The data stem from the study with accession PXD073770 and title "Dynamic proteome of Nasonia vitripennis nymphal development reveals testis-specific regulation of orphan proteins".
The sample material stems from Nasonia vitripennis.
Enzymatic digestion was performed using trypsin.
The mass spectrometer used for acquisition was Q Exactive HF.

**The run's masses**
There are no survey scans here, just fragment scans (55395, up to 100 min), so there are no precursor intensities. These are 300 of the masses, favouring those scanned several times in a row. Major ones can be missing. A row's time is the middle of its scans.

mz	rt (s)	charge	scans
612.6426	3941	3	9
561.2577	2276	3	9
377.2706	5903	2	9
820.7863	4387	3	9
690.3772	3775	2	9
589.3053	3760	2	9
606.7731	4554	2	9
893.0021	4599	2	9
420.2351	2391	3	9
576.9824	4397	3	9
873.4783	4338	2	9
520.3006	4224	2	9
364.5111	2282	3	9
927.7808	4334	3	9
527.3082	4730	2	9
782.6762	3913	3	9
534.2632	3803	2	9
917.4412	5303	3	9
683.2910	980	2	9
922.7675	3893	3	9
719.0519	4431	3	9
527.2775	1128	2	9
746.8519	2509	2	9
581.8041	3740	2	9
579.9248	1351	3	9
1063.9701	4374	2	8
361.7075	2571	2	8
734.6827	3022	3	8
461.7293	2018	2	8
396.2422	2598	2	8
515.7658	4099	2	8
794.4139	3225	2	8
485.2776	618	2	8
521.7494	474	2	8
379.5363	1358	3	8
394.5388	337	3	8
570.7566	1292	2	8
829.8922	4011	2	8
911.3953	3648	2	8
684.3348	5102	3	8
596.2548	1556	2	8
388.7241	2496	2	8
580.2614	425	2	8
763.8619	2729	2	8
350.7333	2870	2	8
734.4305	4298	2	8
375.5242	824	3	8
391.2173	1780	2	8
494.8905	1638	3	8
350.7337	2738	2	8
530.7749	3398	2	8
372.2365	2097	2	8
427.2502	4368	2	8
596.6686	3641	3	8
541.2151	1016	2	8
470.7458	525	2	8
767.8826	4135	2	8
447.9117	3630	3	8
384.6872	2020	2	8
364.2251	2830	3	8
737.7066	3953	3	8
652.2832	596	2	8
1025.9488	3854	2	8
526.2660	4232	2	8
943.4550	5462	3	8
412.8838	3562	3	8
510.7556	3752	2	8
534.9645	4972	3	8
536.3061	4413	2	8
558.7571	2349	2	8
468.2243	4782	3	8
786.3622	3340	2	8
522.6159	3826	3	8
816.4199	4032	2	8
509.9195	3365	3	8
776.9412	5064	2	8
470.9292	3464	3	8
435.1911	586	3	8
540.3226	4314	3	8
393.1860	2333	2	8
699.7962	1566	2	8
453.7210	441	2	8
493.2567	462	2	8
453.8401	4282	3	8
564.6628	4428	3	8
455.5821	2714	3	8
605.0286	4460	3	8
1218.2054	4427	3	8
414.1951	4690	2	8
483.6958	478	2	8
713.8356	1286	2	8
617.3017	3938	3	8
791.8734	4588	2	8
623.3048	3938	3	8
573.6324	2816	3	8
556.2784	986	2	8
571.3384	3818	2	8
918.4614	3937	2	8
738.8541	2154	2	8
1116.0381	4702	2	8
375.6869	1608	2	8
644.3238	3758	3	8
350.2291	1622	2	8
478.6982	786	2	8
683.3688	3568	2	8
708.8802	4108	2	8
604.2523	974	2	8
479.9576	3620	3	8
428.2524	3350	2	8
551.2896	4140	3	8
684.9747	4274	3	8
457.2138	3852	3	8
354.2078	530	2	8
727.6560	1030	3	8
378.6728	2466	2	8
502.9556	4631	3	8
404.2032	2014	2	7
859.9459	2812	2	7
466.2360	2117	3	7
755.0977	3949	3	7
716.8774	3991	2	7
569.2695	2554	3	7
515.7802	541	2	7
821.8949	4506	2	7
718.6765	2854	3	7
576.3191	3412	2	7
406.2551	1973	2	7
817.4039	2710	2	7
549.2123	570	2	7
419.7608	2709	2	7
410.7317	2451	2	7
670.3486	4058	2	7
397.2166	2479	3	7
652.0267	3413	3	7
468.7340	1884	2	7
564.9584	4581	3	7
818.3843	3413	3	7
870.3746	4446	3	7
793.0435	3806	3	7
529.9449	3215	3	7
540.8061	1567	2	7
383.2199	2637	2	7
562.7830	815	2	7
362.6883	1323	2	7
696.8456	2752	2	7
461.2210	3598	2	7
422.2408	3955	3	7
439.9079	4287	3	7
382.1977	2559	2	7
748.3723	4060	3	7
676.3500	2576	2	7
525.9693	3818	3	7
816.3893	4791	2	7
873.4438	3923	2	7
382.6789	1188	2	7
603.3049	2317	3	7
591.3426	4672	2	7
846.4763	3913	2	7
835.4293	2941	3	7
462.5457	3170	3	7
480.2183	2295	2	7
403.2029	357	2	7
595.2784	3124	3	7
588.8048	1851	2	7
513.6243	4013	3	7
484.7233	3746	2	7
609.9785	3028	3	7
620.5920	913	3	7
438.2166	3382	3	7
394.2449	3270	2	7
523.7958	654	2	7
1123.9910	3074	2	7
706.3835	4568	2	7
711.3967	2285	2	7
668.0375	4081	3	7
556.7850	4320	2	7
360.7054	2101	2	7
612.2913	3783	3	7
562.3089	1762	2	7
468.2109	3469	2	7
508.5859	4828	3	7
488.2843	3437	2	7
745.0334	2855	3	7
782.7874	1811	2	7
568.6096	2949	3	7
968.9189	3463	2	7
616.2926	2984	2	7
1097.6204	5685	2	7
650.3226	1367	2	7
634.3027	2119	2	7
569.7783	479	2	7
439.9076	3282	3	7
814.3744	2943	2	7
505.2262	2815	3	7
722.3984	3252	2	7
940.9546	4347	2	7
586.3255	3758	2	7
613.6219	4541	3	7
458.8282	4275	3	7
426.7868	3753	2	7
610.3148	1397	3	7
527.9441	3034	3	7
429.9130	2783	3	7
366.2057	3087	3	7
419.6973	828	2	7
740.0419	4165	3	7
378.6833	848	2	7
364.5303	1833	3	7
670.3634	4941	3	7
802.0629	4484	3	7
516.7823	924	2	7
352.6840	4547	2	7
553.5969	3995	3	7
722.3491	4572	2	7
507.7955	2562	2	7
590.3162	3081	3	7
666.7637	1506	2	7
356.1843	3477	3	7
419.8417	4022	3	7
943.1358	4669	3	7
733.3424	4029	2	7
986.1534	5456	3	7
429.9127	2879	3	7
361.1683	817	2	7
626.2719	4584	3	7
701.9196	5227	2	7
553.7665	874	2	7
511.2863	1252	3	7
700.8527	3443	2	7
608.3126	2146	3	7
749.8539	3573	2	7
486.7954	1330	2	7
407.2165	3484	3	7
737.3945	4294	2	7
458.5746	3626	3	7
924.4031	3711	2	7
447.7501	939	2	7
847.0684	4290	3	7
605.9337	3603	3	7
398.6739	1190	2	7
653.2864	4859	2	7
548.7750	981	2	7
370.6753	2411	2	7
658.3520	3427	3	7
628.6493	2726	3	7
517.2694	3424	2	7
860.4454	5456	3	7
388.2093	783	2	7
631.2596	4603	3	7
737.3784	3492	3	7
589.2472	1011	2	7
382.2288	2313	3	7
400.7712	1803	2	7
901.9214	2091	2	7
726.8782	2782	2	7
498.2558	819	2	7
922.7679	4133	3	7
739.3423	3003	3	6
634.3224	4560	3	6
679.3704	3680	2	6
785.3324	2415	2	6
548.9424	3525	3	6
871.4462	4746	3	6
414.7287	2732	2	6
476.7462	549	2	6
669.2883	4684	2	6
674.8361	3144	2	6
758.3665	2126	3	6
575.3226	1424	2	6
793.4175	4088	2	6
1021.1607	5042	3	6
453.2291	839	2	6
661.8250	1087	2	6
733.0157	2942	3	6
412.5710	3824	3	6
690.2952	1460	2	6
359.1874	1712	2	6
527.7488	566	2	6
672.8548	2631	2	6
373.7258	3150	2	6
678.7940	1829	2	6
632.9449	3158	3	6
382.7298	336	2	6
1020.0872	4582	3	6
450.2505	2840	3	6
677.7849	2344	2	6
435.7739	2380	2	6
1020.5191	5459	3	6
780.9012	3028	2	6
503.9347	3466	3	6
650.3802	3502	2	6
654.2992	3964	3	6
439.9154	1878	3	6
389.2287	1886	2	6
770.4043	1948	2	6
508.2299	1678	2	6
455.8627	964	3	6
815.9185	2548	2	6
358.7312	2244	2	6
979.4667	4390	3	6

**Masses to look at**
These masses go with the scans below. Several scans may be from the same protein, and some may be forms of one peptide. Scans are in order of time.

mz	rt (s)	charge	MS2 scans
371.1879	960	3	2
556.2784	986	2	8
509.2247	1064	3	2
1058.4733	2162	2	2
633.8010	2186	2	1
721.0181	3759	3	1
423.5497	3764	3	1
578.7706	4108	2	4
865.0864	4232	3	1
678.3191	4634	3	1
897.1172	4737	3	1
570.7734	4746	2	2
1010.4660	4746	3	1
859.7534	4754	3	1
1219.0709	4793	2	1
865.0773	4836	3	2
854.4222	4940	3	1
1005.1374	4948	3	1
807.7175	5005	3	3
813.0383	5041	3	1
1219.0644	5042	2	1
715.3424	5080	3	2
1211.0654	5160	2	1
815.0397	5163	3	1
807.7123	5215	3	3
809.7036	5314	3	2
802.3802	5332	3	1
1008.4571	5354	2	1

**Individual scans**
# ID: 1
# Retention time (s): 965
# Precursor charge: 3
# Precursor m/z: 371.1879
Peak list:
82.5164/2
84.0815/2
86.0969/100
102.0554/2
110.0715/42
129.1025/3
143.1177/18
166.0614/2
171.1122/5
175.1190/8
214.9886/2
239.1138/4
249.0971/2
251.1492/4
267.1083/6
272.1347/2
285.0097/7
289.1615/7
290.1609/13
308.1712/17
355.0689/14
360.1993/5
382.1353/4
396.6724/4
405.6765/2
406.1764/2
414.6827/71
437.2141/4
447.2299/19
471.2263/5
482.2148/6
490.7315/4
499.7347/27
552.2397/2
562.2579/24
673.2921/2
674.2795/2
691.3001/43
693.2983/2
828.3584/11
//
Peptide call: LGIHEDSANR
Certainty: 0.99
Source protein: Heat shock protein 83 (A0A7M7GKI1)
Identified fragments: 86.0969 (imm. L/I); 102.0554 (imm. E); 110.0715 (imm. H); 143.1177 (a2); 171.1122 (b2); 175.1190 (y1); 239.1138 (HE-CO internal); 249.0971 (HE-H2O internal); 251.1492 (IH internal); 267.1083 (HE internal); 272.1347 (y2-NH3); 289.1615 (y2); 308.1712 (GIH internal); 360.1993 (y3); 382.1353 (HED internal); 405.6765 (y7-H2O++); 414.6827 (y7++); 437.2141 (GIHE internal); 447.2299 (y4); 471.2263 (y8++); 490.7315 (y9-H2O++); 499.7347 (y9++); 562.2579 (y5); 673.2921 (y6-H2O); 674.2795 (y6-NH3); 691.3001 (y6); 828.3584 (y7)

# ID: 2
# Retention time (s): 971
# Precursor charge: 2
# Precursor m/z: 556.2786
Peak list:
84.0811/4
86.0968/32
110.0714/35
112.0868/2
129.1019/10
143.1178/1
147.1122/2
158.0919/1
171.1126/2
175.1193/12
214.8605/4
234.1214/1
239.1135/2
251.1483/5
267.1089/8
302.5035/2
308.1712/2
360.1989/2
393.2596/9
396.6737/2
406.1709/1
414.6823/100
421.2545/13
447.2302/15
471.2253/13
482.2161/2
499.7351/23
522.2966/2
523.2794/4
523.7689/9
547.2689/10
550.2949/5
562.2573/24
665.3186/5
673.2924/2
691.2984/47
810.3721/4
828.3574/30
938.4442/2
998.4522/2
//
Same neutral mass as scan 1, in a different charge state and at about the same time. Shared peaks include scan 1's y3, y4, y5, y6, y7, y7++, y8++ and y9++.
Peptide call: LGIHEDSANR
Certainty: 0.99
Source protein: Heat shock protein 83 (A0A7M7GKI1)
Identified fragments: 86.0968 (imm. L/I); 110.0714 (imm. H); 112.0868 (imm. R-NH3); 143.1178 (a2); 158.0919 (y1-NH3); 171.1126 (b2); 175.1193 (y1); 239.1135 (HE-CO internal); 251.1483 (IH internal); 267.1089 (HE internal); 308.1712 (GIH internal); 360.1989 (y3); 393.2596 (a4); 406.1709 (y7-NH3++); 414.6823 (y7++); 421.2545 (b4); 447.2302 (y4); 471.2253 (y8++); 499.7351 (y9++); 547.2689 (prec-H2O++); 550.2949 (b5); 562.2573 (y5); 665.3186 (b6); 673.2924 (y6-H2O); 691.2984 (y6); 828.3574 (y7)

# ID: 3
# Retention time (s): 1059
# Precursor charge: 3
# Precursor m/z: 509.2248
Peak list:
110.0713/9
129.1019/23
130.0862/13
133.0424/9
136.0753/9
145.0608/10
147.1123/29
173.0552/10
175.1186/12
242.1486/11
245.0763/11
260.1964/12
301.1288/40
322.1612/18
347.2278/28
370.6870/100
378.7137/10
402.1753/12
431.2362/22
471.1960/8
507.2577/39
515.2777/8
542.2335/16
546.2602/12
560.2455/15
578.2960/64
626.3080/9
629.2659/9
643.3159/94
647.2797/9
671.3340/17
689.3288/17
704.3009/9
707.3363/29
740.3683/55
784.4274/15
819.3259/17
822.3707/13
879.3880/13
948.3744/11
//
Peptide call: YHTSASGDEAC[Carbamidomethyl]SLK
Certainty: 0.99
Source protein: Heat shock protein 83 (A0A7M7GKI1)
Identified fragments: 110.0713 (imm. H); 129.1019 (y1-H2O); 130.0862 (y1-NH3); 133.0424 (imm. C(cam)); 136.0753 (imm. Y); 145.0608 (SG internal); 147.1123 (y1); 173.0552 (GD internal); 245.0763 (DE internal); 260.1964 (y2); 301.1288 (b2); 347.2278 (y3); 402.1753 (b3); 471.1960 (b4-H2O); 507.2577 (y4); 542.2335 (b5-H2O); 560.2455 (b5); 578.2960 (y5); 629.2659 (b6-H2O); 647.2797 (b6); 689.3288 (y6-H2O); 704.3009 (b7); 707.3363 (y6); 819.3259 (b8); 822.3707 (y7); 879.3880 (y8); 948.3744 (b9)

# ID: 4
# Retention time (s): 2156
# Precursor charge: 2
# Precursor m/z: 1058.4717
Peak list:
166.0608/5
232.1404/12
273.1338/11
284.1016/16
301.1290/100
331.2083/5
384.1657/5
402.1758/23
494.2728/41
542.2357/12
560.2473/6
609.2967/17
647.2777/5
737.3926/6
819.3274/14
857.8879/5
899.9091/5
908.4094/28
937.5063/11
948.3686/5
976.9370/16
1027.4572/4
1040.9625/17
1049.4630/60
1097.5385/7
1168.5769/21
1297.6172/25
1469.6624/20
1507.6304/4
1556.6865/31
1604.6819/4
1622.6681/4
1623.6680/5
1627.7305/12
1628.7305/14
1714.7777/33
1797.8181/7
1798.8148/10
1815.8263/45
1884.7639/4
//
Relative to scan 3, the neutral mass is about 590.28 Da heavier. The peaks in common include scan 3's b2, b3, b5, b6, b8 and b9. Shifted by that mass: that scan's y1 to 737.3926 (y6 here), y3 to 937.5063 (y8 here), y4 to 1097.5385 (y9 here), y5 to 1168.5769 (y10 here), y6 to 1297.6172 (y11 here).
Peptide call: YHTSASGDEAC[Carbamidomethyl]SLKDYVGR
Certainty: 0.99
Source protein: Heat shock protein 83 (A0A7M7GKI1)
Identified fragments: 232.1404 (y2); 273.1338 (a2); 301.1290 (b2); 331.2083 (y3); 384.1657 (b3-H2O); 402.1758 (b3); 494.2728 (y4); 542.2357 (b5-H2O); 560.2473 (b5); 609.2967 (y5); 647.2777 (b6); 737.3926 (y6); 819.3274 (b8); 857.8879 (y16++); 899.9091 (y17-NH3++); 908.4094 (y17++); 937.5063 (y8); 948.3686 (b9); 976.9370 (y18++); 1049.4630 (prec-H2O++); 1097.5385 (y9); 1168.5769 (y10); 1297.6172 (y11); 1469.6624 (y13); 1507.6304 (b14); 1556.6865 (y14); 1604.6819 (b15-H2O); 1622.6681 (b15); 1623.6680 (b15 M+1); 1627.7305 (y15); 1628.7305 (y15 M+1); 1714.7777 (y16); 1797.8181 (y17-H2O); 1798.8148 (y17-H2O M+1); 1815.8263 (y17)

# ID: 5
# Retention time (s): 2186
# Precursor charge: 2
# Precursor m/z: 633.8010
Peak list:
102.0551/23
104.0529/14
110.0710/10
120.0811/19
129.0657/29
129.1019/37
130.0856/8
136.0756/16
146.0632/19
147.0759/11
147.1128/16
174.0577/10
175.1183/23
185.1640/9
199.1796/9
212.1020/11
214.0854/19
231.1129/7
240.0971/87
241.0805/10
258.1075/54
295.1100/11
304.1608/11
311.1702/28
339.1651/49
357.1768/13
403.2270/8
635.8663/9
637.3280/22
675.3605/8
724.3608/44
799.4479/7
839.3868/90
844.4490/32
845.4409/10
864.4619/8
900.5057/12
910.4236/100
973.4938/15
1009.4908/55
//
Peptide call: EQVAN[Deamidated]SSFVER
Certainty: 0.99
Source protein: Heat shock protein 83 (A0A7M7GKI1)
Identified fragments: 102.0551 (a1); 120.0811 (imm. F); 175.1183 (y1); 240.0971 (b2-H2O); 241.0805 (b2-NH3); 258.1075 (b2); 304.1608 (y2); 339.1651 (b3-H2O); 357.1768 (b3); 403.2270 (y3); 637.3280 (y5); 724.3608 (y6); 839.3868 (y7); 910.4236 (y8); 1009.4908 (y9)

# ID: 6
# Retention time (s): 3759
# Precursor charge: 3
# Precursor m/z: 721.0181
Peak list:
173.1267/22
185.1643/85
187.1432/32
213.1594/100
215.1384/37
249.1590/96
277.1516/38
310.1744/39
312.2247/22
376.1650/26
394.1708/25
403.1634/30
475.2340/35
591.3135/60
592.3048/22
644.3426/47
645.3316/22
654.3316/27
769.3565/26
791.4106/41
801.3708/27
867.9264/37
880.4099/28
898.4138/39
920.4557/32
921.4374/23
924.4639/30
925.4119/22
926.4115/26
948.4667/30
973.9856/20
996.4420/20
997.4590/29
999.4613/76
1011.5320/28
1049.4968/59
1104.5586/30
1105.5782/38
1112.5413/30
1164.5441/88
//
Peptide call: KC[Carbamidomethyl]LELFEELTEDKESYK
Certainty: 0.99
Source protein: Heat shock protein 83 (A0A7M7GKI1)
Identified fragments: 310.1744 (y2); 403.1634 (C[Carbamidomethyl]LE internal); 644.3426 (b5); 791.4106 (b6); 880.4099 (y14++); 898.4138 (y7); 920.4557 (b7); 999.4613 (y8); 1049.4968 (b8); 1112.5413 (y9)

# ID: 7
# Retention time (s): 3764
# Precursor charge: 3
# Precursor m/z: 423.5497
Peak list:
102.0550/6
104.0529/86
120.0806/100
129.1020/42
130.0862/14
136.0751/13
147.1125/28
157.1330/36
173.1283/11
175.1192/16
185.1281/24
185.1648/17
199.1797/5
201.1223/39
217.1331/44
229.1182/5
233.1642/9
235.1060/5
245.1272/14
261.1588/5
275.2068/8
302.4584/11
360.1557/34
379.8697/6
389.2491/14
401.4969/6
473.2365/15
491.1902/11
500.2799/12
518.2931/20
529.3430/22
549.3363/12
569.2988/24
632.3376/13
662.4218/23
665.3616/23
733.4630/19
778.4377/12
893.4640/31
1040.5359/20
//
Peptide call: MPFDLFENKK
Certainty: 0.99
Source protein: Heat shock protein 83 (A0A7M7GKI1)
Identified fragments: 102.0550 (imm. E); 104.0529 (imm. M); 120.0806 (imm. F); 129.1020 (y1-H2O); 130.0862 (y1-NH3); 147.1125 (y1); 201.1223 (DL-CO internal); 217.1331 (PF-CO internal); 229.1182 (DL internal); 233.1642 (LF-CO internal); 245.1272 (PF internal); 261.1588 (LF internal); 275.2068 (y2); 360.1557 (PFD internal); 379.8697 (y9+++); 389.2491 (y3); 473.2365 (PFDL internal); 491.1902 (b4); 500.2799 (y4-H2O); 518.2931 (y4); 569.2988 (y9++); 665.3616 (y5); 778.4377 (y6); 893.4640 (y7); 1040.5359 (y8)

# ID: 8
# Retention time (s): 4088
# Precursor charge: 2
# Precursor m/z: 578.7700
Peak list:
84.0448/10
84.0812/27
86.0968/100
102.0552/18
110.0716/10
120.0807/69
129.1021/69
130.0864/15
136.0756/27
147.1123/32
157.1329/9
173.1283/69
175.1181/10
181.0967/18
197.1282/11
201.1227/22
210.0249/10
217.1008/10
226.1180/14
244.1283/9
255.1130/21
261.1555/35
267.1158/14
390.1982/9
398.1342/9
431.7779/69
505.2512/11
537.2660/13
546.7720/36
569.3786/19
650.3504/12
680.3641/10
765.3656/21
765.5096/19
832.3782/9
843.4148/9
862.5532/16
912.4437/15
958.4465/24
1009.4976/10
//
Peptide call: M[Oxidation]PFDLFENK
Certainty: 0.99
Source protein: Heat shock protein 83 (A0A7M7GKI1)
Identified fragments: 84.0448 (imm. E-H2O); 84.0812 (imm. K-NH3); 86.0968 (imm. L/I); 102.0552 (imm. E); 120.0807 (imm. F); 129.1021 (y1-H2O); 130.0864 (y1-NH3); 147.1123 (y1); 181.0967 (b2-CH4SO); 217.1008 (a2); 244.1283 (y2-NH3); 261.1555 (y2); 390.1982 (y3); 505.2512 (y8++); 537.2660 (y4); 546.7720 (prec-CH4SO++); 650.3504 (y5); 912.4437 (y7); 1009.4976 (y8)

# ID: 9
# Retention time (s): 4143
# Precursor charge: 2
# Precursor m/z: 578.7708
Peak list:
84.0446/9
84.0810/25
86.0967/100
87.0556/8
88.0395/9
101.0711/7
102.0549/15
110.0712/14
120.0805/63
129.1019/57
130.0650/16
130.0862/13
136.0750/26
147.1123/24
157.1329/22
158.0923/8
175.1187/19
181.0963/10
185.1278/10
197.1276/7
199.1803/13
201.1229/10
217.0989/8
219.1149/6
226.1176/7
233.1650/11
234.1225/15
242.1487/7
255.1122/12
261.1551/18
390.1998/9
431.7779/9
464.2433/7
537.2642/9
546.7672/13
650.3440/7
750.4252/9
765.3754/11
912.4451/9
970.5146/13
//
The same precursor as scan 8. The peaks in common include scan 8's y1, y2, y3, y4, y5 and y7.
Peptide call: M[Oxidation]PFDLFENK
Certainty: 0.99
Source protein: Heat shock protein 83 (A0A7M7GKI1)
Identified fragments: 84.0446 (imm. E-H2O); 84.0810 (imm. K-NH3); 86.0967 (imm. L/I); 87.0556 (imm. N); 88.0395 (imm. D); 102.0549 (imm. E); 120.0805 (imm. F); 129.1019 (y1-H2O); 130.0862 (y1-NH3); 147.1123 (y1); 181.0963 (b2-CH4SO); 217.0989 (a2); 261.1551 (y2); 390.1998 (y3); 537.2642 (y4); 546.7672 (prec-CH4SO++); 650.3440 (y5); 765.3754 (y6); 912.4451 (y7)

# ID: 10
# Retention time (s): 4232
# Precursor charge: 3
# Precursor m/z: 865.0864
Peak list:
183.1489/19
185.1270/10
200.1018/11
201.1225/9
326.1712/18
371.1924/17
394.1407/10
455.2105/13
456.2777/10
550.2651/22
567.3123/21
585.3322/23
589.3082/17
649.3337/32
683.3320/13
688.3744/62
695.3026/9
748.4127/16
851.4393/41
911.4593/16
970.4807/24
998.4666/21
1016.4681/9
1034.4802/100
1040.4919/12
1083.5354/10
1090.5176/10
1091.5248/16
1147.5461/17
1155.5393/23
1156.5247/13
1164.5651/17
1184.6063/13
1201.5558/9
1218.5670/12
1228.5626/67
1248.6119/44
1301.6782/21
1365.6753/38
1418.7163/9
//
Peptide call: RGFEVVYM[Oxidation]TEPIDEYVVQQM[Oxidation]K
Certainty: 0.99
Source protein: Heat shock protein 83 (A0A7M7GKI1)
Identified fragments: 326.1712 (PID internal); 455.2105 (EPID internal); 550.2651 (y4); 585.3322 (y5-CH4SO); 589.3082 (b5); 649.3337 (y5); 683.3320 (y11++); 688.3744 (b6); 748.4127 (y6); 851.4393 (b7); 911.4593 (y7); 970.4807 (a8); 998.4666 (b8); 1040.4919 (y8); 1155.5393 (y9); 1164.5651 (b10-CH4SO); 1228.5626 (b10); 1301.6782 (y11-CH4SO); 1365.6753 (y11)

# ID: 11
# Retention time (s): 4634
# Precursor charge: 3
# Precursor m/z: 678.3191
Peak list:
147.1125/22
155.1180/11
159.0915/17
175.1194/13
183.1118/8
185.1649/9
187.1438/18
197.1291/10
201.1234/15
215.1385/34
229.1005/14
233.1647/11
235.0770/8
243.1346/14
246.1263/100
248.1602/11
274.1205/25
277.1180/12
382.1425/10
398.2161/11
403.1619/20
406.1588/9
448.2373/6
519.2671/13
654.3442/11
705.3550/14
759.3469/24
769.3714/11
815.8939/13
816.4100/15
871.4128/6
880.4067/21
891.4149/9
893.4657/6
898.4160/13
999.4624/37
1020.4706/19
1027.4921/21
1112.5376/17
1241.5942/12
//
Against scan 6, this peptide measures about 128.10 Da lighter. Shared peaks include scan 6's y7, y8, y9 and y14++.
Peptide call: C[Carbamidomethyl]LELFEELTEDKESYK
Certainty: 0.99
Source protein: Heat shock protein 83 (A0A7M7GKI1)
Identified fragments: 147.1125 (y1); 187.1438 (LT-CO internal); 197.1291 (LT-H2O internal); 215.1385 (LT internal); 243.1346 (LE internal); 246.1263 (a2); 274.1205 (b2); 277.1180 (FE internal); 403.1619 (b3); 406.1588 (FEE internal); 654.3442 (y5); 759.3469 (y12++); 769.3714 (y6); 815.8939 (y13++); 871.4128 (y14-H2O++); 880.4067 (y14++); 898.4160 (y7); 999.4624 (y8); 1112.5376 (y9); 1241.5942 (y10)

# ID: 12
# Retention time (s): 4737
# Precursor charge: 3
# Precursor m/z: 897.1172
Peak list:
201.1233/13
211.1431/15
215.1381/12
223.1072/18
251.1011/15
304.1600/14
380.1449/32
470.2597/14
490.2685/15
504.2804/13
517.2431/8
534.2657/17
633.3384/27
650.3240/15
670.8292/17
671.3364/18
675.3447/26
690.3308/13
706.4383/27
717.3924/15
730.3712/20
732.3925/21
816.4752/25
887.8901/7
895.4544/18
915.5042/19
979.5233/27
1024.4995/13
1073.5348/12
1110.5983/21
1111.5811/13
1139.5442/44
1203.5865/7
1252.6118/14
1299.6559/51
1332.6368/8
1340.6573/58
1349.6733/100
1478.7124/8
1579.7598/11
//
Peptide call: KRGFEVVYMTEPIDEYVVQQMK
Certainty: 0.99
Source protein: Heat shock protein 83 (A0A7M7GKI1)
Identified fragments: 211.1431 (PI internal); 490.2685 (b8++); 517.2431 (y4-NH3); 534.2657 (y4); 633.3384 (y5); 670.8292 (b11++); 671.3364 (b11++ M+1); 675.3447 (y11++); 717.3924 (b6); 732.3925 (y6); 816.4752 (b7); 895.4544 (y7); 979.5233 (b8); 1024.4995 (y8); 1110.5983 (b9); 1139.5442 (y9); 1252.6118 (y10); 1332.6368 (y11-NH3); 1340.6573 (b11); 1349.6733 (y11); 1478.7124 (y12); 1579.7598 (y13)

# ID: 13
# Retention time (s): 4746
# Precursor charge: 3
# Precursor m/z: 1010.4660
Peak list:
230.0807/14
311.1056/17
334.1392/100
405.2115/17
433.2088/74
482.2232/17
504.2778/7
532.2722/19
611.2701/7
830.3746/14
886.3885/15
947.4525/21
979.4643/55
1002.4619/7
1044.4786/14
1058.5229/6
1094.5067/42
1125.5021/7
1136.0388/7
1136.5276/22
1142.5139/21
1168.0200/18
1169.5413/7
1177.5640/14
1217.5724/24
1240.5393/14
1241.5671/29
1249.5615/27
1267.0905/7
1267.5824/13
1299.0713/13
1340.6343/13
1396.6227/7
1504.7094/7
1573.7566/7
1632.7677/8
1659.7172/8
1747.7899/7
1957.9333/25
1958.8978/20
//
Peptide call: GFEVVYM[Oxidation]TEPIDEYVVQQM[Oxidation]KEYDGK
Certainty: 0.99
Source protein: Heat shock protein 83 (A0A7M7GKI1)
Identified fragments: 311.1056 (YM[Oxidation] internal); 334.1392 (b3); 405.2115 (a4); 433.2088 (b4); 482.2232 (y4); 504.2778 (a5); 532.2722 (b5); 611.2701 (y5); 886.3885 (y7); 979.4643 (y16++); 1094.5067 (y18++); 1125.5021 (y9-NH3); 1142.5139 (y9); 1168.0200 (y19++); 1169.5413 (b10); 1240.5393 (y20-H2O++); 1241.5671 (y10); 1249.5615 (y20++); 1267.0905 (y21-CH4SO++); 1267.5824 (y21-CH4SO++ M+1); 1299.0713 (y21++); 1340.6343 (y11); 1632.7677 (y13); 1747.7899 (y14); 1957.9333 (y16)

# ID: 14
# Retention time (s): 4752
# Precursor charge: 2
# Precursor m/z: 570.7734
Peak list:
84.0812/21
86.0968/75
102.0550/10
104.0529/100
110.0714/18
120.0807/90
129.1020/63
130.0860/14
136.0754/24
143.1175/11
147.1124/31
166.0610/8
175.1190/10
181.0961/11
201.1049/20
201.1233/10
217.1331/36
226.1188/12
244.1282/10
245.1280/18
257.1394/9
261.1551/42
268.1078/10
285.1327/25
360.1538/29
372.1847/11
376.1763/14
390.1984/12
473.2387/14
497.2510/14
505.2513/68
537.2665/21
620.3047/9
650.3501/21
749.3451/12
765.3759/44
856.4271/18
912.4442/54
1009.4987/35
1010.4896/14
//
Relative to scan 8, this peptide measures about 15.99 Da lighter. Shared peaks include scan 8's y1, y2, y3, y4, y5, y7, y8 and y8++.
Peptide call: MPFDLFENK
Certainty: 0.99
Source protein: Heat shock protein 83 (A0A7M7GKI1)
Identified fragments: 84.0812 (imm. K-NH3); 86.0968 (imm. L/I); 102.0550 (imm. E); 104.0529 (imm. M); 120.0807 (imm. F); 129.1020 (y1-H2O); 130.0860 (y1-NH3); 147.1124 (y1); 201.1049 (a2); 217.1331 (PF-CO internal); 244.1282 (y2-NH3); 245.1280 (PF internal); 261.1551 (y2); 360.1538 (PFD internal); 372.1847 (y3-H2O); 390.1984 (y3); 473.2387 (PFDL internal); 505.2513 (y8++); 537.2665 (y4); 620.3047 (PFDLF internal); 650.3501 (y5); 749.3451 (PFDLFE internal); 765.3759 (y6); 912.4442 (y7); 1009.4987 (y8)

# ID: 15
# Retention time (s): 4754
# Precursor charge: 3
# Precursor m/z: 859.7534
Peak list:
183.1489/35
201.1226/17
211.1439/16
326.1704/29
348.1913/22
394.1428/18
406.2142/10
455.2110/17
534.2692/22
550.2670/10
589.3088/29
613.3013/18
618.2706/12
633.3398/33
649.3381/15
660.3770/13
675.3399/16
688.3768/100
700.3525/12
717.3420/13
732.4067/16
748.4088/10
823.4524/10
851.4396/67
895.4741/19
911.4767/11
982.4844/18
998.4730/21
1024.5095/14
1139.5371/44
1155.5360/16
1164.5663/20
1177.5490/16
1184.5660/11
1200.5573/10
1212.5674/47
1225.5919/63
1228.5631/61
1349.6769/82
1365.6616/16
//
Against scan 10, the neutral mass is about 16.00 Da lighter. The peaks in common include that scan's b5, b6, b7, b8 and b10. Shifted by that mass: that scan's y4 to 534.2692, y5 to 633.3398, y6 to 732.4067, y7 to 895.4741, y8 to 1024.5095.
Peptide call: RGFEVVYM[Oxidation]TEPIDEYVVQQMK
Certainty: 0.99
Source protein: Heat shock protein 83 (A0A7M7GKI1)
Identified fragments: 183.1489 (PI-CO internal); 211.1439 (PI internal); 326.1704 (PID internal); 406.2142 (y3); 455.2110 (EPID internal); 534.2692 (y4); 550.2670 (b9++); 589.3088 (b5); 633.3398 (y5); 660.3770 (a6); 675.3399 (y11++); 688.3768 (b6); 717.3420 (PIDEYV internal); 732.4067 (y6); 851.4396 (b7); 895.4741 (y7); 998.4730 (b8); 1024.5095 (y8); 1139.5371 (y9); 1164.5663 (b10-CH4SO); 1228.5631 (b10); 1349.6769 (y11)

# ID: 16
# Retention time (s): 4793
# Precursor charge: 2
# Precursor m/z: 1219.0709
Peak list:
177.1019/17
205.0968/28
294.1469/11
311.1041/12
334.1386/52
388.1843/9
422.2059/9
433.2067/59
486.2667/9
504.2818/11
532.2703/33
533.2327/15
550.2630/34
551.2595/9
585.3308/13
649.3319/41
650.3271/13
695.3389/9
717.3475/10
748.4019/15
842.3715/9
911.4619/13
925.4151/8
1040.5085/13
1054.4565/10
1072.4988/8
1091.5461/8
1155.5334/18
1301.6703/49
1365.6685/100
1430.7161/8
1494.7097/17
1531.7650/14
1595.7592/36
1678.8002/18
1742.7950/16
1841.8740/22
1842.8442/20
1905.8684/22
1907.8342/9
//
Against scan 10, the neutral mass is about 156.11 Da lighter. Shared peaks include that scan's y4, y5, y6, y7, y8, y9 and y11. Shifted by that mass: scan 10's b5 to 433.2067 (b4 here), b6 to 532.2703 (b5 here), b7 to 695.3389 (b6 here), b8 to 842.3715 (b7 here).
Peptide call: GFEVVYM[Oxidation]TEPIDEYVVQQM[Oxidation]K
Certainty: 0.99
Source protein: Heat shock protein 83 (A0A7M7GKI1)
Identified fragments: 177.1019 (a2); 205.0968 (b2); 294.1469 (y2); 311.1041 (YM[Oxidation] internal); 334.1386 (b3); 422.2059 (y3); 433.2067 (b4); 486.2667 (y4-CH4SO); 504.2818 (a5); 532.2703 (b5); 533.2327 (y4-NH3); 550.2630 (y4); 585.3308 (y5-CH4SO); 649.3319 (y5); 695.3389 (b6); 717.3475 (PIDEYV internal); 748.4019 (y6); 842.3715 (b7); 911.4619 (y7); 925.4151 (b8-H2O); 1040.5085 (y8); 1054.4565 (b9-H2O); 1155.5334 (y9); 1301.6703 (y11-CH4SO); 1365.6685 (y11); 1430.7161 (y12-CH4SO); 1494.7097 (y12); 1531.7650 (y13-CH4SO); 1595.7592 (y13); 1678.8002 (y14-CH4SO); 1742.7950 (y14); 1905.8684 (y15)

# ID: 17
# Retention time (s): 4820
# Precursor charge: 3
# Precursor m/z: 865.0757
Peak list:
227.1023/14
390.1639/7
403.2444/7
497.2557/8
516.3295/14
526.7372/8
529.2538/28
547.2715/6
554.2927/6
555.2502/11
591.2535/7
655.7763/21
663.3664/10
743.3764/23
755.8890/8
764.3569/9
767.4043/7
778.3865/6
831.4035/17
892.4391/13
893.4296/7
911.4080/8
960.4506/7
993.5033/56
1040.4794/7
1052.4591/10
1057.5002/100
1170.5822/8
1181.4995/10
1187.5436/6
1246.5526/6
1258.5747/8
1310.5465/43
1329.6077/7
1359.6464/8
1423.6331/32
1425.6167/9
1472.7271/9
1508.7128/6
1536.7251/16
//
Peptide call: RVFIM[Oxidation]DNC[Carbamidomethyl]EELIPEYLNFM[Oxidation]K
Certainty: 0.99
Source protein: Heat shock protein 83 (A0A7M7GKI1)
Identified fragments: 227.1023 (PE internal); 390.1639 (PEY internal); 403.2444 (b3); 497.2557 (y8-CH4SO++); 516.3295 (b4); 526.7372 (b8++); 529.2538 (y8++); 555.2502 (y4); 591.2535 (b9++); 655.7763 (b10++); 663.3664 (b5); 764.3569 (PEYLNF internal); 767.4043 (y6-CH4SO); 778.3865 (b6); 831.4035 (y6); 892.4391 (b7); 960.4506 (y7); 993.5033 (y8-CH4SO); 1040.4794 (y8-NH3); 1052.4591 (b8); 1057.5002 (y8); 1170.5822 (y9); 1181.4995 (b9); 1246.5526 (b10-CH4SO); 1310.5465 (b10); 1423.6331 (b11); 1508.7128 (a12); 1536.7251 (b12)

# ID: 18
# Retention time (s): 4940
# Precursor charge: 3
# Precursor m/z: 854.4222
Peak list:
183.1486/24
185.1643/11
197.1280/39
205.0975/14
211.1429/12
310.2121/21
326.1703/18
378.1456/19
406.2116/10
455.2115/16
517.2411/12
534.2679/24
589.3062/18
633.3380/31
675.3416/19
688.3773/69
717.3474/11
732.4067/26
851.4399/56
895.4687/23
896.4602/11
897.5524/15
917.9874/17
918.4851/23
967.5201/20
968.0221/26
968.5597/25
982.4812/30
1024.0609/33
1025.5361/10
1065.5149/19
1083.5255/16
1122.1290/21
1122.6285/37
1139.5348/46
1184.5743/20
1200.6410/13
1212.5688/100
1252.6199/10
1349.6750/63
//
Compared with scan 15, the neutral mass is about 15.99 Da lighter. Shared peaks include that scan's y3, y4, y5, y6, y7, y9, y11 and y11++. Moved by the same mass: scan 15's b8 to 982.4812, b10 to 1212.5688.
Peptide call: RGFEVVYMTEPIDEYVVQQMK
Certainty: 0.99
Source protein: Heat shock protein 83 (A0A7M7GKI1)
Identified fragments: 183.1486 (PI-CO internal); 205.0975 (GF internal); 211.1429 (PI internal); 326.1703 (PID internal); 406.2116 (y3); 455.2115 (EPID internal); 517.2411 (y4-NH3); 534.2679 (y4); 589.3062 (b5); 633.3380 (y5); 675.3416 (y11++); 688.3773 (b6); 717.3474 (PIDEYV internal); 732.4067 (y6); 851.4399 (b7); 895.4687 (y7); 982.4812 (b8); 1065.5149 (b9-H2O); 1083.5255 (b9); 1139.5348 (y9); 1184.5743 (a10); 1212.5688 (b10); 1252.6199 (y10); 1349.6750 (y11)

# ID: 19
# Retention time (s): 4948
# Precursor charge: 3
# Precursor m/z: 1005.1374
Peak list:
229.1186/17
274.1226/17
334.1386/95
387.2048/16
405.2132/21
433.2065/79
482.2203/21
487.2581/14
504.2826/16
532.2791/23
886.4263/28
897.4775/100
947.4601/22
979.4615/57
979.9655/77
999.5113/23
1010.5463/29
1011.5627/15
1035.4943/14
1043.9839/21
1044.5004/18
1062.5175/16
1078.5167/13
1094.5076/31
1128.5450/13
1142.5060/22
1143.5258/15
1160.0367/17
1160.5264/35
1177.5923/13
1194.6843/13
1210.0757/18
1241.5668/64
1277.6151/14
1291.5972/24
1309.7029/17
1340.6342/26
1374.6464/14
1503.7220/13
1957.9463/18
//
Compared with scan 13, this peptide measures about 15.99 Da lighter. Recurring here: scan 13's b5, y4, y9, y10, y11, y16, y16++ and y18++. Moved by the same mass, divided by the ion's charge: scan 13's y19++ to 1160.0367.
Peptide call: GFEVVYMTEPIDEYVVQQM[Oxidation]KEYDGK
Certainty: 0.99
Source protein: Heat shock protein 83 (A0A7M7GKI1)
Identified fragments: 229.1186 (EV internal); 334.1386 (b3); 405.2132 (a4); 433.2065 (b4); 482.2203 (y4); 504.2826 (a5); 532.2791 (b5); 947.4601 (y16-CH4SO++); 979.4615 (y16++); 979.9655 (y16++ M+1); 1043.9839 (y17++); 1078.5167 (y9-CH4SO); 1094.5076 (y18++); 1142.5060 (y9); 1160.0367 (y19++); 1241.5668 (y10); 1340.6342 (y11); 1503.7220 (y12); 1957.9463 (y16)
Probable co-eluting peptide: C[Carbamidomethyl]LIEALDAILPPSRPTDK [z=2] - 274.1226 (b2); 387.2048 (b3); 886.4263 (b8); 897.4775 (y8); 999.5113 (b9); 1194.6843 (y11); 1309.7029 (y12)

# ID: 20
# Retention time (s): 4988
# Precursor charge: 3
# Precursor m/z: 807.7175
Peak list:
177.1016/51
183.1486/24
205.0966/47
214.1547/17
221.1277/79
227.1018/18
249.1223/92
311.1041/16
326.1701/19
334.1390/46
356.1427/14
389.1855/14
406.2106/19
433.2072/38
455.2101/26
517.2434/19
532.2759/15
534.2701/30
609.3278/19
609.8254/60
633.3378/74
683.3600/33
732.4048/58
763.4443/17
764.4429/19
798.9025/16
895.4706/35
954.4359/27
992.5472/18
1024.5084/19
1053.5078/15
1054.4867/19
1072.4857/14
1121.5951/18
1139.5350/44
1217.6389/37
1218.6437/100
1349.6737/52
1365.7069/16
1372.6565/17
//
Compared with scan 16, the neutral mass is about 16.00 Da lighter. The peaks in common include scan 16's b2, b3, b4 and b5. Shifted by that mass: scan 16's y3 to 406.2106, y4 to 534.2701, y5 to 633.3378, y6 to 732.4048, y7 to 895.4706.
Peptide call: GFEVVYM[Oxidation]TEPIDEYVVQQMK
Certainty: 0.99
Source protein: Heat shock protein 83 (A0A7M7GKI1)
Identified fragments: 177.1016 (a2); 205.0966 (b2); 227.1018 (EP internal); 311.1041 (YM[Oxidation] internal); 326.1701 (PID internal); 334.1390 (b3); 389.1855 (y3-NH3); 406.2106 (y3); 433.2072 (b4); 455.2101 (EPID internal); 517.2434 (y4-NH3); 532.2759 (b5); 534.2701 (y4); 633.3378 (y5); 732.4048 (y6); 895.4706 (y7); 1024.5084 (y8); 1139.5350 (y9); 1349.6737 (y11)

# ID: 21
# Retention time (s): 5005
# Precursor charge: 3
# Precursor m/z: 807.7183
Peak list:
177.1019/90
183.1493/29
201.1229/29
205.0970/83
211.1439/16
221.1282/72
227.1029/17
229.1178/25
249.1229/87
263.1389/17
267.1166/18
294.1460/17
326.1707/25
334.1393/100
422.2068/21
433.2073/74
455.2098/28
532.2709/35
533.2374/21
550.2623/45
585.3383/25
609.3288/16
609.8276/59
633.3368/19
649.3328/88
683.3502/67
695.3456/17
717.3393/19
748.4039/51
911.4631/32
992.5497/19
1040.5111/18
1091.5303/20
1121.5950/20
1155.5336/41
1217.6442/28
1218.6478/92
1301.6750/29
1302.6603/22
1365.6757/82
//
The same precursor as scan 20 and at about the same time. A modification may sit on another residue here, which would move the fragments between the two sites. Shared peaks include scan 20's b2, b3, b4 and b5.
Peptide call: GFEVVYMTEPIDEYVVQQM[Oxidation]K
Certainty: 0.99
Source protein: Heat shock protein 83 (A0A7M7GKI1)
Identified fragments: 177.1019 (a2); 183.1493 (PI-CO internal); 201.1229 (EV-CO internal); 205.0970 (b2); 211.1439 (PI internal); 227.1029 (EP internal); 229.1178 (EV internal); 263.1389 (VY internal); 294.1460 (y2); 326.1707 (PID internal); 334.1393 (b3); 422.2068 (y3); 433.2073 (b4); 455.2098 (EPID internal); 532.2709 (b5); 533.2374 (y4-NH3); 550.2623 (y4); 585.3383 (y5-CH4SO); 649.3328 (y5); 683.3502 (y11++); 695.3456 (b6); 717.3393 (PIDEYV internal); 748.4039 (y6); 911.4631 (y7); 1040.5111 (y8); 1091.5303 (y9-CH4SO); 1155.5336 (y9); 1301.6750 (y11-CH4SO); 1365.6757 (y11)

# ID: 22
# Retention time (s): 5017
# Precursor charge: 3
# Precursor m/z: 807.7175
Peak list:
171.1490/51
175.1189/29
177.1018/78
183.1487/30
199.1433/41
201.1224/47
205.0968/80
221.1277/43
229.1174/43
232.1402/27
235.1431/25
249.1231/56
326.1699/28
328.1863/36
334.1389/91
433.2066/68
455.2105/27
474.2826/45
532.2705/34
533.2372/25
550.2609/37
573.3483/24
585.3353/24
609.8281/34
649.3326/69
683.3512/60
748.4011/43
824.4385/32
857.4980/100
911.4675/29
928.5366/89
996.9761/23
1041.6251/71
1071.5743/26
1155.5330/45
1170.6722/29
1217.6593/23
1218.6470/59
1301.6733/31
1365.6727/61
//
Same precursor as scan 20 and at about the same time. A modification may sit on another residue here, which would move the fragments between the two sites. Recurring here: that scan's b2, b3, b4 and b5.
Peptide call: GFEVVYMTEPIDEYVVQQM[Oxidation]K
Certainty: 0.99
Source protein: Heat shock protein 83 (A0A7M7GKI1)
Identified fragments: 177.1018 (a2); 205.0968 (b2); 326.1699 (PID internal); 328.1863 (EVV internal); 334.1389 (b3); 433.2066 (b4); 455.2105 (EPID internal); 532.2705 (b5); 533.2372 (y4-NH3); 550.2609 (y4); 585.3353 (y5-CH4SO); 649.3326 (y5); 748.4011 (y6); 911.4675 (y7); 1155.5330 (y9); 1301.6733 (y11-CH4SO); 1365.6727 (y11)

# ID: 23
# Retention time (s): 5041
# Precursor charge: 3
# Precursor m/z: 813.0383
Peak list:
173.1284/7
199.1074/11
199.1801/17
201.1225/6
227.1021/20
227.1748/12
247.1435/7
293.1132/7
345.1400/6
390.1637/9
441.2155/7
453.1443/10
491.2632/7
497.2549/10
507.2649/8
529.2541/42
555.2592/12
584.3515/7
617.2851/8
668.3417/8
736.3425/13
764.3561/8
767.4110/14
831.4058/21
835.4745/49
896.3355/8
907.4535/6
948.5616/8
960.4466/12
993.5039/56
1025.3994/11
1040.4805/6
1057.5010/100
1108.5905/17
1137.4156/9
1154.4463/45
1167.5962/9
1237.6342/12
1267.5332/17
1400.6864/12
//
Relative to scan 17, this peptide measures about 156.11 Da lighter. Shared peaks include that scan's y4, y6, y7, y8 and y8++. Moved by the same mass: scan 17's b5 to 507.2649 (b4 here), b9 to 1025.3994 (b8 here), b10 to 1154.4463 (b9 here), b11 to 1267.5332 (b10 here).
Peptide call: VFIM[Oxidation]DNC[Carbamidomethyl]EELIPEYLNFM[Oxidation]K
Certainty: 0.90
Source protein: Heat shock protein 83 (A0A7M7GKI1)
Identified fragments: 199.1074 (PE-CO internal); 199.1801 (LI-CO internal); 227.1021 (PE internal); 227.1748 (LI internal); 247.1435 (b2); 293.1132 (EY internal); 390.1637 (PEY internal); 441.2155 (y3); 491.2632 (y4-CH4SO); 497.2549 (y8-CH4SO++); 507.2649 (b4); 529.2541 (y8++); 555.2592 (y4); 668.3417 (y5); 764.3561 (PEYLNF internal); 767.4110 (y6-CH4SO); 831.4058 (y6); 960.4466 (y7); 993.5039 (y8-CH4SO); 1025.3994 (b8); 1040.4805 (y8-NH3); 1057.5010 (y8); 1137.4156 (b9-NH3); 1154.4463 (b9); 1267.5332 (b10)

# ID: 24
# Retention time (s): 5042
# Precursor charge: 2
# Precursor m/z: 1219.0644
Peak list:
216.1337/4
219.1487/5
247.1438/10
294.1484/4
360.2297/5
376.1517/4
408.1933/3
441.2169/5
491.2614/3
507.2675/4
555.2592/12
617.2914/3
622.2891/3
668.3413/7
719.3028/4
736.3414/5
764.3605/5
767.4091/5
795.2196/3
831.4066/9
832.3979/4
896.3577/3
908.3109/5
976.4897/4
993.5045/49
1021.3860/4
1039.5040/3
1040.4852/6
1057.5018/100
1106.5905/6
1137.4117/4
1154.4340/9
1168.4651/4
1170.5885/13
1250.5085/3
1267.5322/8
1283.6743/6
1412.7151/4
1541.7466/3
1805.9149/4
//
The same neutral mass as scan 23, in a different charge state and at about the same time. The peaks in common include scan 23's b4, b9, b10, y3, y4, y5, y6 and y8.
Peptide call: VFIM[Oxidation]DNC[Carbamidomethyl]EELIPEYLNFM[Oxidation]K
Certainty: 0.99
Source protein: Heat shock protein 83 (A0A7M7GKI1)
Identified fragments: 219.1487 (a2); 247.1438 (b2); 294.1484 (y2); 360.2297 (b3); 376.1517 (IM[Oxidation]D internal); 408.1933 (FIM[Oxidation] internal); 441.2169 (y3); 491.2614 (y4-CH4SO); 507.2675 (b4); 555.2592 (y4); 617.2914 (PEYLN internal); 622.2891 (b5); 668.3413 (y5); 719.3028 (b6-NH3); 736.3414 (b6); 764.3605 (PEYLNF internal); 767.4091 (y6-CH4SO); 831.4066 (y6); 896.3577 (b7); 993.5045 (y8-CH4SO); 1039.5040 (y8-H2O); 1040.4852 (y8-NH3); 1057.5018 (y8); 1106.5905 (y9-CH4SO); 1137.4117 (b9-NH3); 1154.4340 (b9); 1170.5885 (y9); 1250.5085 (b10-NH3); 1267.5322 (b10); 1283.6743 (y10); 1412.7151 (y11); 1541.7466 (y12)

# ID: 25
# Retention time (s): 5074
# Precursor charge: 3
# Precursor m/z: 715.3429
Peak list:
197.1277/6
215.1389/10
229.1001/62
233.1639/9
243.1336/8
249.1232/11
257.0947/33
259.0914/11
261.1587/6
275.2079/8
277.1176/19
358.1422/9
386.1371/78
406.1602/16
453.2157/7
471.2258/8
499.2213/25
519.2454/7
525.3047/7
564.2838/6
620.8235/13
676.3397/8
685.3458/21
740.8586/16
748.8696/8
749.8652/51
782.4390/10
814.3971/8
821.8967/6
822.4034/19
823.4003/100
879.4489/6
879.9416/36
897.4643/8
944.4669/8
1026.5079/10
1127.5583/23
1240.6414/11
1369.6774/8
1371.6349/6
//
Peptide call: C[Pyro-carbamidomethyl]LELFEELTEDKESYKK
Certainty: 0.75
Source protein: Heat shock protein 83 (A0A7M7GKI1), if the peptide is right
Identified fragments: 197.1277 (LT-H2O internal); 215.1389 (LT internal); 229.1001 (a2); 233.1639 (LF-CO internal); 243.1336 (LE internal); 249.1232 (FE-CO internal); 257.0947 (b2); 259.0914 (EE internal); 261.1587 (LF internal); 275.2079 (y2); 277.1176 (FE internal); 358.1422 (a3); 386.1371 (b3); 406.1602 (FEE internal); 471.2258 (a4); 499.2213 (b4); 519.2454 (ELFE internal); 525.3047 (y4); 564.2838 (y9++); 620.8235 (y10++); 676.3397 (y11-H2O++); 685.3458 (y11++); 740.8586 (y12-H2O++); 749.8652 (y12++); 782.4390 (y6); 814.3971 (y13-H2O++); 823.4003 (y13++); 879.4489 (y7-H2O); 879.9416 (y14++); 897.4643 (y7); 944.4669 (y15++); 1026.5079 (y8); 1127.5583 (y9); 1240.6414 (y10); 1369.6774 (y11)

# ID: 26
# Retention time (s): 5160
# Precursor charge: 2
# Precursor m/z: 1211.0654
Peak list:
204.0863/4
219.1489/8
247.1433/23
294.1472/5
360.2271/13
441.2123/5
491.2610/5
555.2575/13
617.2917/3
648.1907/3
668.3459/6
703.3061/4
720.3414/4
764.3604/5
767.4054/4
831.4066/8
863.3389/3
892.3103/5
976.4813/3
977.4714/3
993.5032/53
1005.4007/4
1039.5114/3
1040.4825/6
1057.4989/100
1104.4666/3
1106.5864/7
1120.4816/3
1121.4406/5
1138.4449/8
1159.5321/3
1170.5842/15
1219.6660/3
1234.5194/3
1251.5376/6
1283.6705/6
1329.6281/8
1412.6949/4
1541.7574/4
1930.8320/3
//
Relative to scan 23, the neutral mass is about 15.98 Da lighter. Recurring here: scan 23's b2, y3, y4, y5, y6 and y8. Shifted by that mass: that scan's b9 to 1138.4449, b10 to 1251.5376.
Peptide call: VFIMDNC[Carbamidomethyl]EELIPEYLNFM[Oxidation]K
Certainty: 0.99
Source protein: Heat shock protein 83 (A0A7M7GKI1)
Identified fragments: 219.1489 (a2); 247.1433 (b2); 294.1472 (y2); 360.2271 (b3); 441.2123 (y3); 491.2610 (b4); 555.2575 (y4); 617.2917 (PEYLN internal); 668.3459 (y5); 703.3061 (b6-NH3); 720.3414 (b6); 764.3604 (PEYLNF internal); 767.4054 (y6-CH4SO); 831.4066 (y6); 863.3389 (b7-NH3); 993.5032 (y8-CH4SO); 1040.4825 (y8-NH3); 1057.4989 (y8); 1106.5864 (y9-CH4SO); 1121.4406 (b9-NH3); 1138.4449 (b9); 1170.5842 (y9); 1219.6660 (y10-CH4SO); 1234.5194 (b10-NH3); 1251.5376 (b10); 1283.6705 (y10); 1412.6949 (y11); 1541.7574 (y12); 1930.8320 (y15)

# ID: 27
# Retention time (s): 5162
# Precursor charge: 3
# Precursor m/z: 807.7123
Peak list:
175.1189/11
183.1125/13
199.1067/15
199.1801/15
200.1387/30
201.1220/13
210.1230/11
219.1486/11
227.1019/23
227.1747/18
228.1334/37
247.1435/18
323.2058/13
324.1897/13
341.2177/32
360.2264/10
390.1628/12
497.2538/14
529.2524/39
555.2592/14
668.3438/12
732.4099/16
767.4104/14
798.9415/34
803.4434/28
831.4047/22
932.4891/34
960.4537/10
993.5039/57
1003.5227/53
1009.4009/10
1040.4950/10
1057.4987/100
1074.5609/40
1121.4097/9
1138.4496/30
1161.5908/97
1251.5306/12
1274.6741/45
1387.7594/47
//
The same neutral mass as scan 26, at another charge and at about the same time. Recurring here: that scan's b2, b3, b9, b10, y4, y5, y6 and y8.
Peptide call: VFIMDNC[Carbamidomethyl]EELIPEYLNFM[Oxidation]K
Certainty: 0.99
Source protein: Heat shock protein 83 (A0A7M7GKI1)
Identified fragments: 219.1486 (a2); 247.1435 (b2); 360.2264 (b3); 390.1628 (PEY internal); 497.2538 (y8-CH4SO++); 529.2524 (y8++); 555.2592 (y4); 668.3438 (y5); 767.4104 (y6-CH4SO); 831.4047 (y6); 960.4537 (y7); 993.5039 (y8-CH4SO); 1009.4009 (b8); 1057.4987 (y8); 1138.4496 (b9); 1251.5306 (b10)
Probable co-eluting peptide: QVLLSAAEAAEMILR [z=2] - 175.1189 (y1); 228.1334 (b2); 341.2177 (b3); 732.4099 (y6); 803.4434 (y7); 932.4891 (y8); 1003.5227 (y9); 1074.5609 (y10); 1161.5908 (y11); 1274.6741 (y12); 1387.7594 (y13)

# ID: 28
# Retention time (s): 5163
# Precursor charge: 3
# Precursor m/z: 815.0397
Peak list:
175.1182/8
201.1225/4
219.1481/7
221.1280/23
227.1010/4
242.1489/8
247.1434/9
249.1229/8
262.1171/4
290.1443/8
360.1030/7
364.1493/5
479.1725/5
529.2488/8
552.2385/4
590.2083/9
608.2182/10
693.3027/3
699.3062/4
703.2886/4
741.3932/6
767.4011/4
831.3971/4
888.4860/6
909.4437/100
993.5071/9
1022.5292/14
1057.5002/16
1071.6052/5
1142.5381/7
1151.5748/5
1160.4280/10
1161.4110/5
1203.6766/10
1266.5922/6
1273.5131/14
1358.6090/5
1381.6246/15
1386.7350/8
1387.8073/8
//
Peptide call: VFIMDNC[Carbamidomethyl]EELIPEYLNFM[Oxidation]K + a sodium ion in place of a proton (+21.982 Da) (site open)
Certainty: 0.40
Source protein: Heat shock protein 83 (A0A7M7GKI1), if the peptide is right
Identified fragments: 219.1481 (a2); 247.1434 (b2); 529.2488 (y8++); 767.4011 (y6-CH4SO); 831.3971 (y6); 1057.5002 (y8); 1160.4280 (b9); 1273.5131 (b10)

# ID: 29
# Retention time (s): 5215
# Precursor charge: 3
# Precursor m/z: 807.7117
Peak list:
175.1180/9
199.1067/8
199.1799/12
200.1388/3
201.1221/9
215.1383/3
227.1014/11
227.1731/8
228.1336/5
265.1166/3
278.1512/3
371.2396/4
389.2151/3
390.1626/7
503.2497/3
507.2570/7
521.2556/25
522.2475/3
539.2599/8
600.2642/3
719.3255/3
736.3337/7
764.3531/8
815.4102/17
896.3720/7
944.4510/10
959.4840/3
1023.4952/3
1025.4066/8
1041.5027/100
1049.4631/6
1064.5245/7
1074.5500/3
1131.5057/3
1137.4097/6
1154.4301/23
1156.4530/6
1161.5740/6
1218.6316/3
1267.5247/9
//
Against scan 23, the neutral mass is about 15.98 Da lighter. Recurring here: scan 23's b4, b8, b9 and b10. Shifted by that mass, divided by the ion's charge: scan 23's y6 to 815.4102, y7 to 944.4510, y8 to 1041.5027, y8++ to 521.2556.
Peptide call: VFIM[Oxidation]DNC[Carbamidomethyl]EELIPEYLNFMK
Certainty: 0.99
Source protein: Heat shock protein 83 (A0A7M7GKI1)
Identified fragments: 199.1067 (PE-CO internal); 199.1799 (LI-CO internal); 200.1388 (LN-CO internal); 227.1014 (PE internal); 227.1731 (LI internal); 228.1336 (LN internal); 278.1512 (y2); 390.1626 (PEY internal); 503.2497 (IPEY internal); 507.2570 (b4); 521.2556 (y8++); 522.2475 (y4-NH3); 539.2599 (y4); 736.3337 (b6); 764.3531 (PEYLNF internal); 815.4102 (y6); 896.3720 (b7); 944.4510 (y7); 1023.4952 (y8-H2O); 1025.4066 (b8); 1041.5027 (y8); 1137.4097 (b9-NH3); 1154.4301 (b9); 1267.5247 (b10)

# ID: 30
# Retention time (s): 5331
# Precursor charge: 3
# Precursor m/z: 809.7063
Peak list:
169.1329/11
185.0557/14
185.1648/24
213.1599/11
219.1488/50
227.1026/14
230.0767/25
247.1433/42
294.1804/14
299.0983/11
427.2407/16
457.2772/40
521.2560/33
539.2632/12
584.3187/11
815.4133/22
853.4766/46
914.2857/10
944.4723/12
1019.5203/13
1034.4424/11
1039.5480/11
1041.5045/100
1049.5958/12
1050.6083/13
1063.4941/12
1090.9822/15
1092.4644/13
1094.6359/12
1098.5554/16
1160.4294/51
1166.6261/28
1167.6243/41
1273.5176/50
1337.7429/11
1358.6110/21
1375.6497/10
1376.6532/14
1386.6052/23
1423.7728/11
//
Peptide call: VFIMDNC[Carbamidomethyl]EELIPEYLNFMK and a sodium ion in place of a proton (+21.982 Da), position not fixed by the fragments
Certainty: 0.40
Source protein: Heat shock protein 83 (A0A7M7GKI1), if the peptide is right
Identified fragments: 219.1488 (a2); 227.1026 (PE internal); 247.1433 (b2); 521.2560 (y8++); 539.2632 (y4); 815.4133 (y6); 1034.4424 (y16++); 1041.5045 (y8); 1090.9822 (y17++); 1160.4294 (b9); 1273.5176 (b10); 1358.6110 (a11); 1386.6052 (b11)

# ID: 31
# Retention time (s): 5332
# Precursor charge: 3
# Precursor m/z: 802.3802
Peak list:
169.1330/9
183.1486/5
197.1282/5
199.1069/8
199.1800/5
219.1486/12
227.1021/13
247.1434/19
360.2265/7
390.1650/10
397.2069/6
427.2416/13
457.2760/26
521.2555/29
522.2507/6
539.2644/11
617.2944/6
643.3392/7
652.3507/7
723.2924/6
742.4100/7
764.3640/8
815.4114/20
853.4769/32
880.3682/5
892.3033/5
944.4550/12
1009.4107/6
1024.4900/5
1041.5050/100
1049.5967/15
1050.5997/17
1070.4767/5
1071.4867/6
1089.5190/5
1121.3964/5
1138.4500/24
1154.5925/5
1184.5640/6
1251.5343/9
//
Against scan 29, the neutral mass is about 15.99 Da lighter. The peaks in common include scan 29's y4, y6, y7, y8 and y8++. Moved by the same mass: that scan's b7 to 880.3682, b8 to 1009.4107, b9 to 1138.4500, b10 to 1251.5343.
Peptide call: VFIMDNC[Carbamidomethyl]EELIPEYLNFMK
Certainty: 0.99
Source protein: Heat shock protein 83 (A0A7M7GKI1)
Identified fragments: 199.1069 (PE-CO internal); 219.1486 (a2); 227.1021 (PE internal); 247.1434 (b2); 360.2265 (b3); 390.1650 (PEY internal); 521.2555 (y8++); 539.2644 (y4); 617.2944 (PEYLN internal); 652.3507 (y5); 764.3640 (PEYLNF internal); 815.4114 (y6); 880.3682 (b7); 944.4550 (y7); 1009.4107 (b8); 1024.4900 (y8-NH3); 1041.5050 (y8); 1071.4867 (y17-NH3++); 1138.4500 (b9); 1154.5925 (y9); 1251.5343 (b10)

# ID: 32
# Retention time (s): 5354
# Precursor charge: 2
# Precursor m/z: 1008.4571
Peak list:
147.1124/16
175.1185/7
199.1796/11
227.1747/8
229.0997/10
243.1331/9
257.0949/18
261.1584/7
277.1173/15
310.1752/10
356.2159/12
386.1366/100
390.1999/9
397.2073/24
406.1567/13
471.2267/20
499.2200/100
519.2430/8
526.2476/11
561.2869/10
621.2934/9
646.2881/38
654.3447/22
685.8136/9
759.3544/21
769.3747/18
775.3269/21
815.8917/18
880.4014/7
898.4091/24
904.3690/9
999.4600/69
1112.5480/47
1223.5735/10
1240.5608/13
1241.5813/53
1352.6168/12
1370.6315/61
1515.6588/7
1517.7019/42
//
Against scan 11, the neutral mass is about 17.04 Da lighter. The peaks in common include scan 11's y6, y7, y8, y9, y10, y12++, y13++ and y14++. Moved by the same mass: that scan's b3 to 386.1366.
Peptide call: C[Pyro-carbamidomethyl]LELFEELTEDKESYK
Certainty: 0.75
Source protein: Heat shock protein 83 (A0A7M7GKI1), if the peptide is right
Identified fragments: 147.1124 (y1); 229.0997 (a2); 243.1331 (LE internal); 257.0949 (b2); 261.1584 (LF internal); 277.1173 (FE internal); 310.1752 (y2); 356.2159 (LEL internal); 386.1366 (b3); 390.1999 (ELF internal); 397.2073 (y3); 406.1567 (FEE internal); 471.2267 (a4); 499.2200 (b4); 519.2430 (ELFE internal); 526.2476 (y4); 621.2934 (y10++); 646.2881 (b5); 654.3447 (y5); 685.8136 (y11++); 759.3544 (y12++); 769.3747 (y6); 775.3269 (b6); 815.8917 (y13++); 880.4014 (y14++); 898.4091 (y7); 904.3690 (b7); 999.4600 (y8); 1112.5480 (y9); 1223.5735 (y10-H2O); 1241.5813 (y10); 1352.6168 (y11-H2O); 1370.6315 (y11); 1517.7019 (y12)

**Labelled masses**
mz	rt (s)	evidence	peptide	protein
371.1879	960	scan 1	LGIHEDSANR	Heat shock protein 83 (A0A7M7GKI1)
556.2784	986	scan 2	LGIHEDSANR	Heat shock protein 83 (A0A7M7GKI1)
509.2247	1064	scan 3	YHTSASGDEAC[Carbamidomethyl]SLK	Heat shock protein 83 (A0A7M7GKI1)
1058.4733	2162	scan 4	YHTSASGDEAC[Carbamidomethyl]SLKDYVGR	Heat shock protein 83 (A0A7M7GKI1)
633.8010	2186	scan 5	EQVAN[Deamidated]SSFVER	Heat shock protein 83 (A0A7M7GKI1)
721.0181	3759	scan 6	KC[Carbamidomethyl]LELFEELTEDKESYK	Heat shock protein 83 (A0A7M7GKI1)
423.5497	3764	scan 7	MPFDLFENKK	Heat shock protein 83 (A0A7M7GKI1)
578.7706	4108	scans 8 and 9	M[Oxidation]PFDLFENK	Heat shock protein 83 (A0A7M7GKI1)
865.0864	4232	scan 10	RGFEVVYM[Oxidation]TEPIDEYVVQQM[Oxidation]K	Heat shock protein 83 (A0A7M7GKI1)
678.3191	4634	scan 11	C[Carbamidomethyl]LELFEELTEDKESYK	Heat shock protein 83 (A0A7M7GKI1)
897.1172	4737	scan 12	KRGFEVVYMTEPIDEYVVQQMK	Heat shock protein 83 (A0A7M7GKI1)
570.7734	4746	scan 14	MPFDLFENK	Heat shock protein 83 (A0A7M7GKI1)
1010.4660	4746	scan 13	GFEVVYM[Oxidation]TEPIDEYVVQQM[Oxidation]KEYDGK	Heat shock protein 83 (A0A7M7GKI1)
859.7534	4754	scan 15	RGFEVVYM[Oxidation]TEPIDEYVVQQMK	Heat shock protein 83 (A0A7M7GKI1)
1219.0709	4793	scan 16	GFEVVYM[Oxidation]TEPIDEYVVQQM[Oxidation]K	Heat shock protein 83 (A0A7M7GKI1)
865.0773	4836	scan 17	RVFIM[Oxidation]DNC[Carbamidomethyl]EELIPEYLNFM[Oxidation]K	Heat shock protein 83 (A0A7M7GKI1)
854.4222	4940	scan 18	RGFEVVYMTEPIDEYVVQQMK	Heat shock protein 83 (A0A7M7GKI1)
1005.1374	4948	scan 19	GFEVVYMTEPIDEYVVQQM[Oxidation]KEYDGK	Heat shock protein 83 (A0A7M7GKI1)
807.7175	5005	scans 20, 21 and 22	GFEVVYMTEPIDEYVVQQM[Oxidation]K	Heat shock protein 83 (A0A7M7GKI1)
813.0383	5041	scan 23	VFIM[Oxidation]DNC[Carbamidomethyl]EELIPEYLNFM[Oxidation]K	Heat shock protein 83 (A0A7M7GKI1)
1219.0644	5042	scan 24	VFIM[Oxidation]DNC[Carbamidomethyl]EELIPEYLNFM[Oxidation]K	Heat shock protein 83 (A0A7M7GKI1)
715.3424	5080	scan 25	C[Pyro-carbamidomethyl]LELFEELTEDKESYKK (uncertain)	Heat shock protein 83 (A0A7M7GKI1), if the peptide is right
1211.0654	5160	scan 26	VFIMDNC[Carbamidomethyl]EELIPEYLNFM[Oxidation]K	Heat shock protein 83 (A0A7M7GKI1)
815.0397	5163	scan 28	VFIMDNC[Carbamidomethyl]EELIPEYLNFM[Oxidation]K with a sodium ion in place of a proton (+21.982 Da); the site is not settled (only a guess)	Heat shock protein 83 (A0A7M7GKI1), if the peptide is right
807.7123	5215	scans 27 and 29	VFIMDNC[Carbamidomethyl]EELIPEYLNFM[Oxidation]K	Heat shock protein 83 (A0A7M7GKI1)
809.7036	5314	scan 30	VFIMDNC[Carbamidomethyl]EELIPEYLNFMK with a sodium ion in place of a proton (+21.982 Da); the site is not settled (only a guess)	Heat shock protein 83 (A0A7M7GKI1), if the peptide is right
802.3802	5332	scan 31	VFIMDNC[Carbamidomethyl]EELIPEYLNFMK	Heat shock protein 83 (A0A7M7GKI1)
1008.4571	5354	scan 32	C[Pyro-carbamidomethyl]LELFEELTEDKESYK (uncertain)	Heat shock protein 83 (A0A7M7GKI1), if the peptide is right

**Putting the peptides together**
- Scans 1, 2, 3, 4, 5, 6, 7, 8, 9, 10, 11, 12, 13, 14, 15, 16, 17, 18, 19, 20, 21, 22, 23, 24, 26, 27, 29 and 31: 14 peptides of Heat shock protein 83 (A0A7M7GKI1). These scans cover residues 339-348, 359-378, 411-427, 439-448, 457-475, 492-502 and 505-531 of its 723 residues. Scans 25, 28, 30 and 32 may belong here too.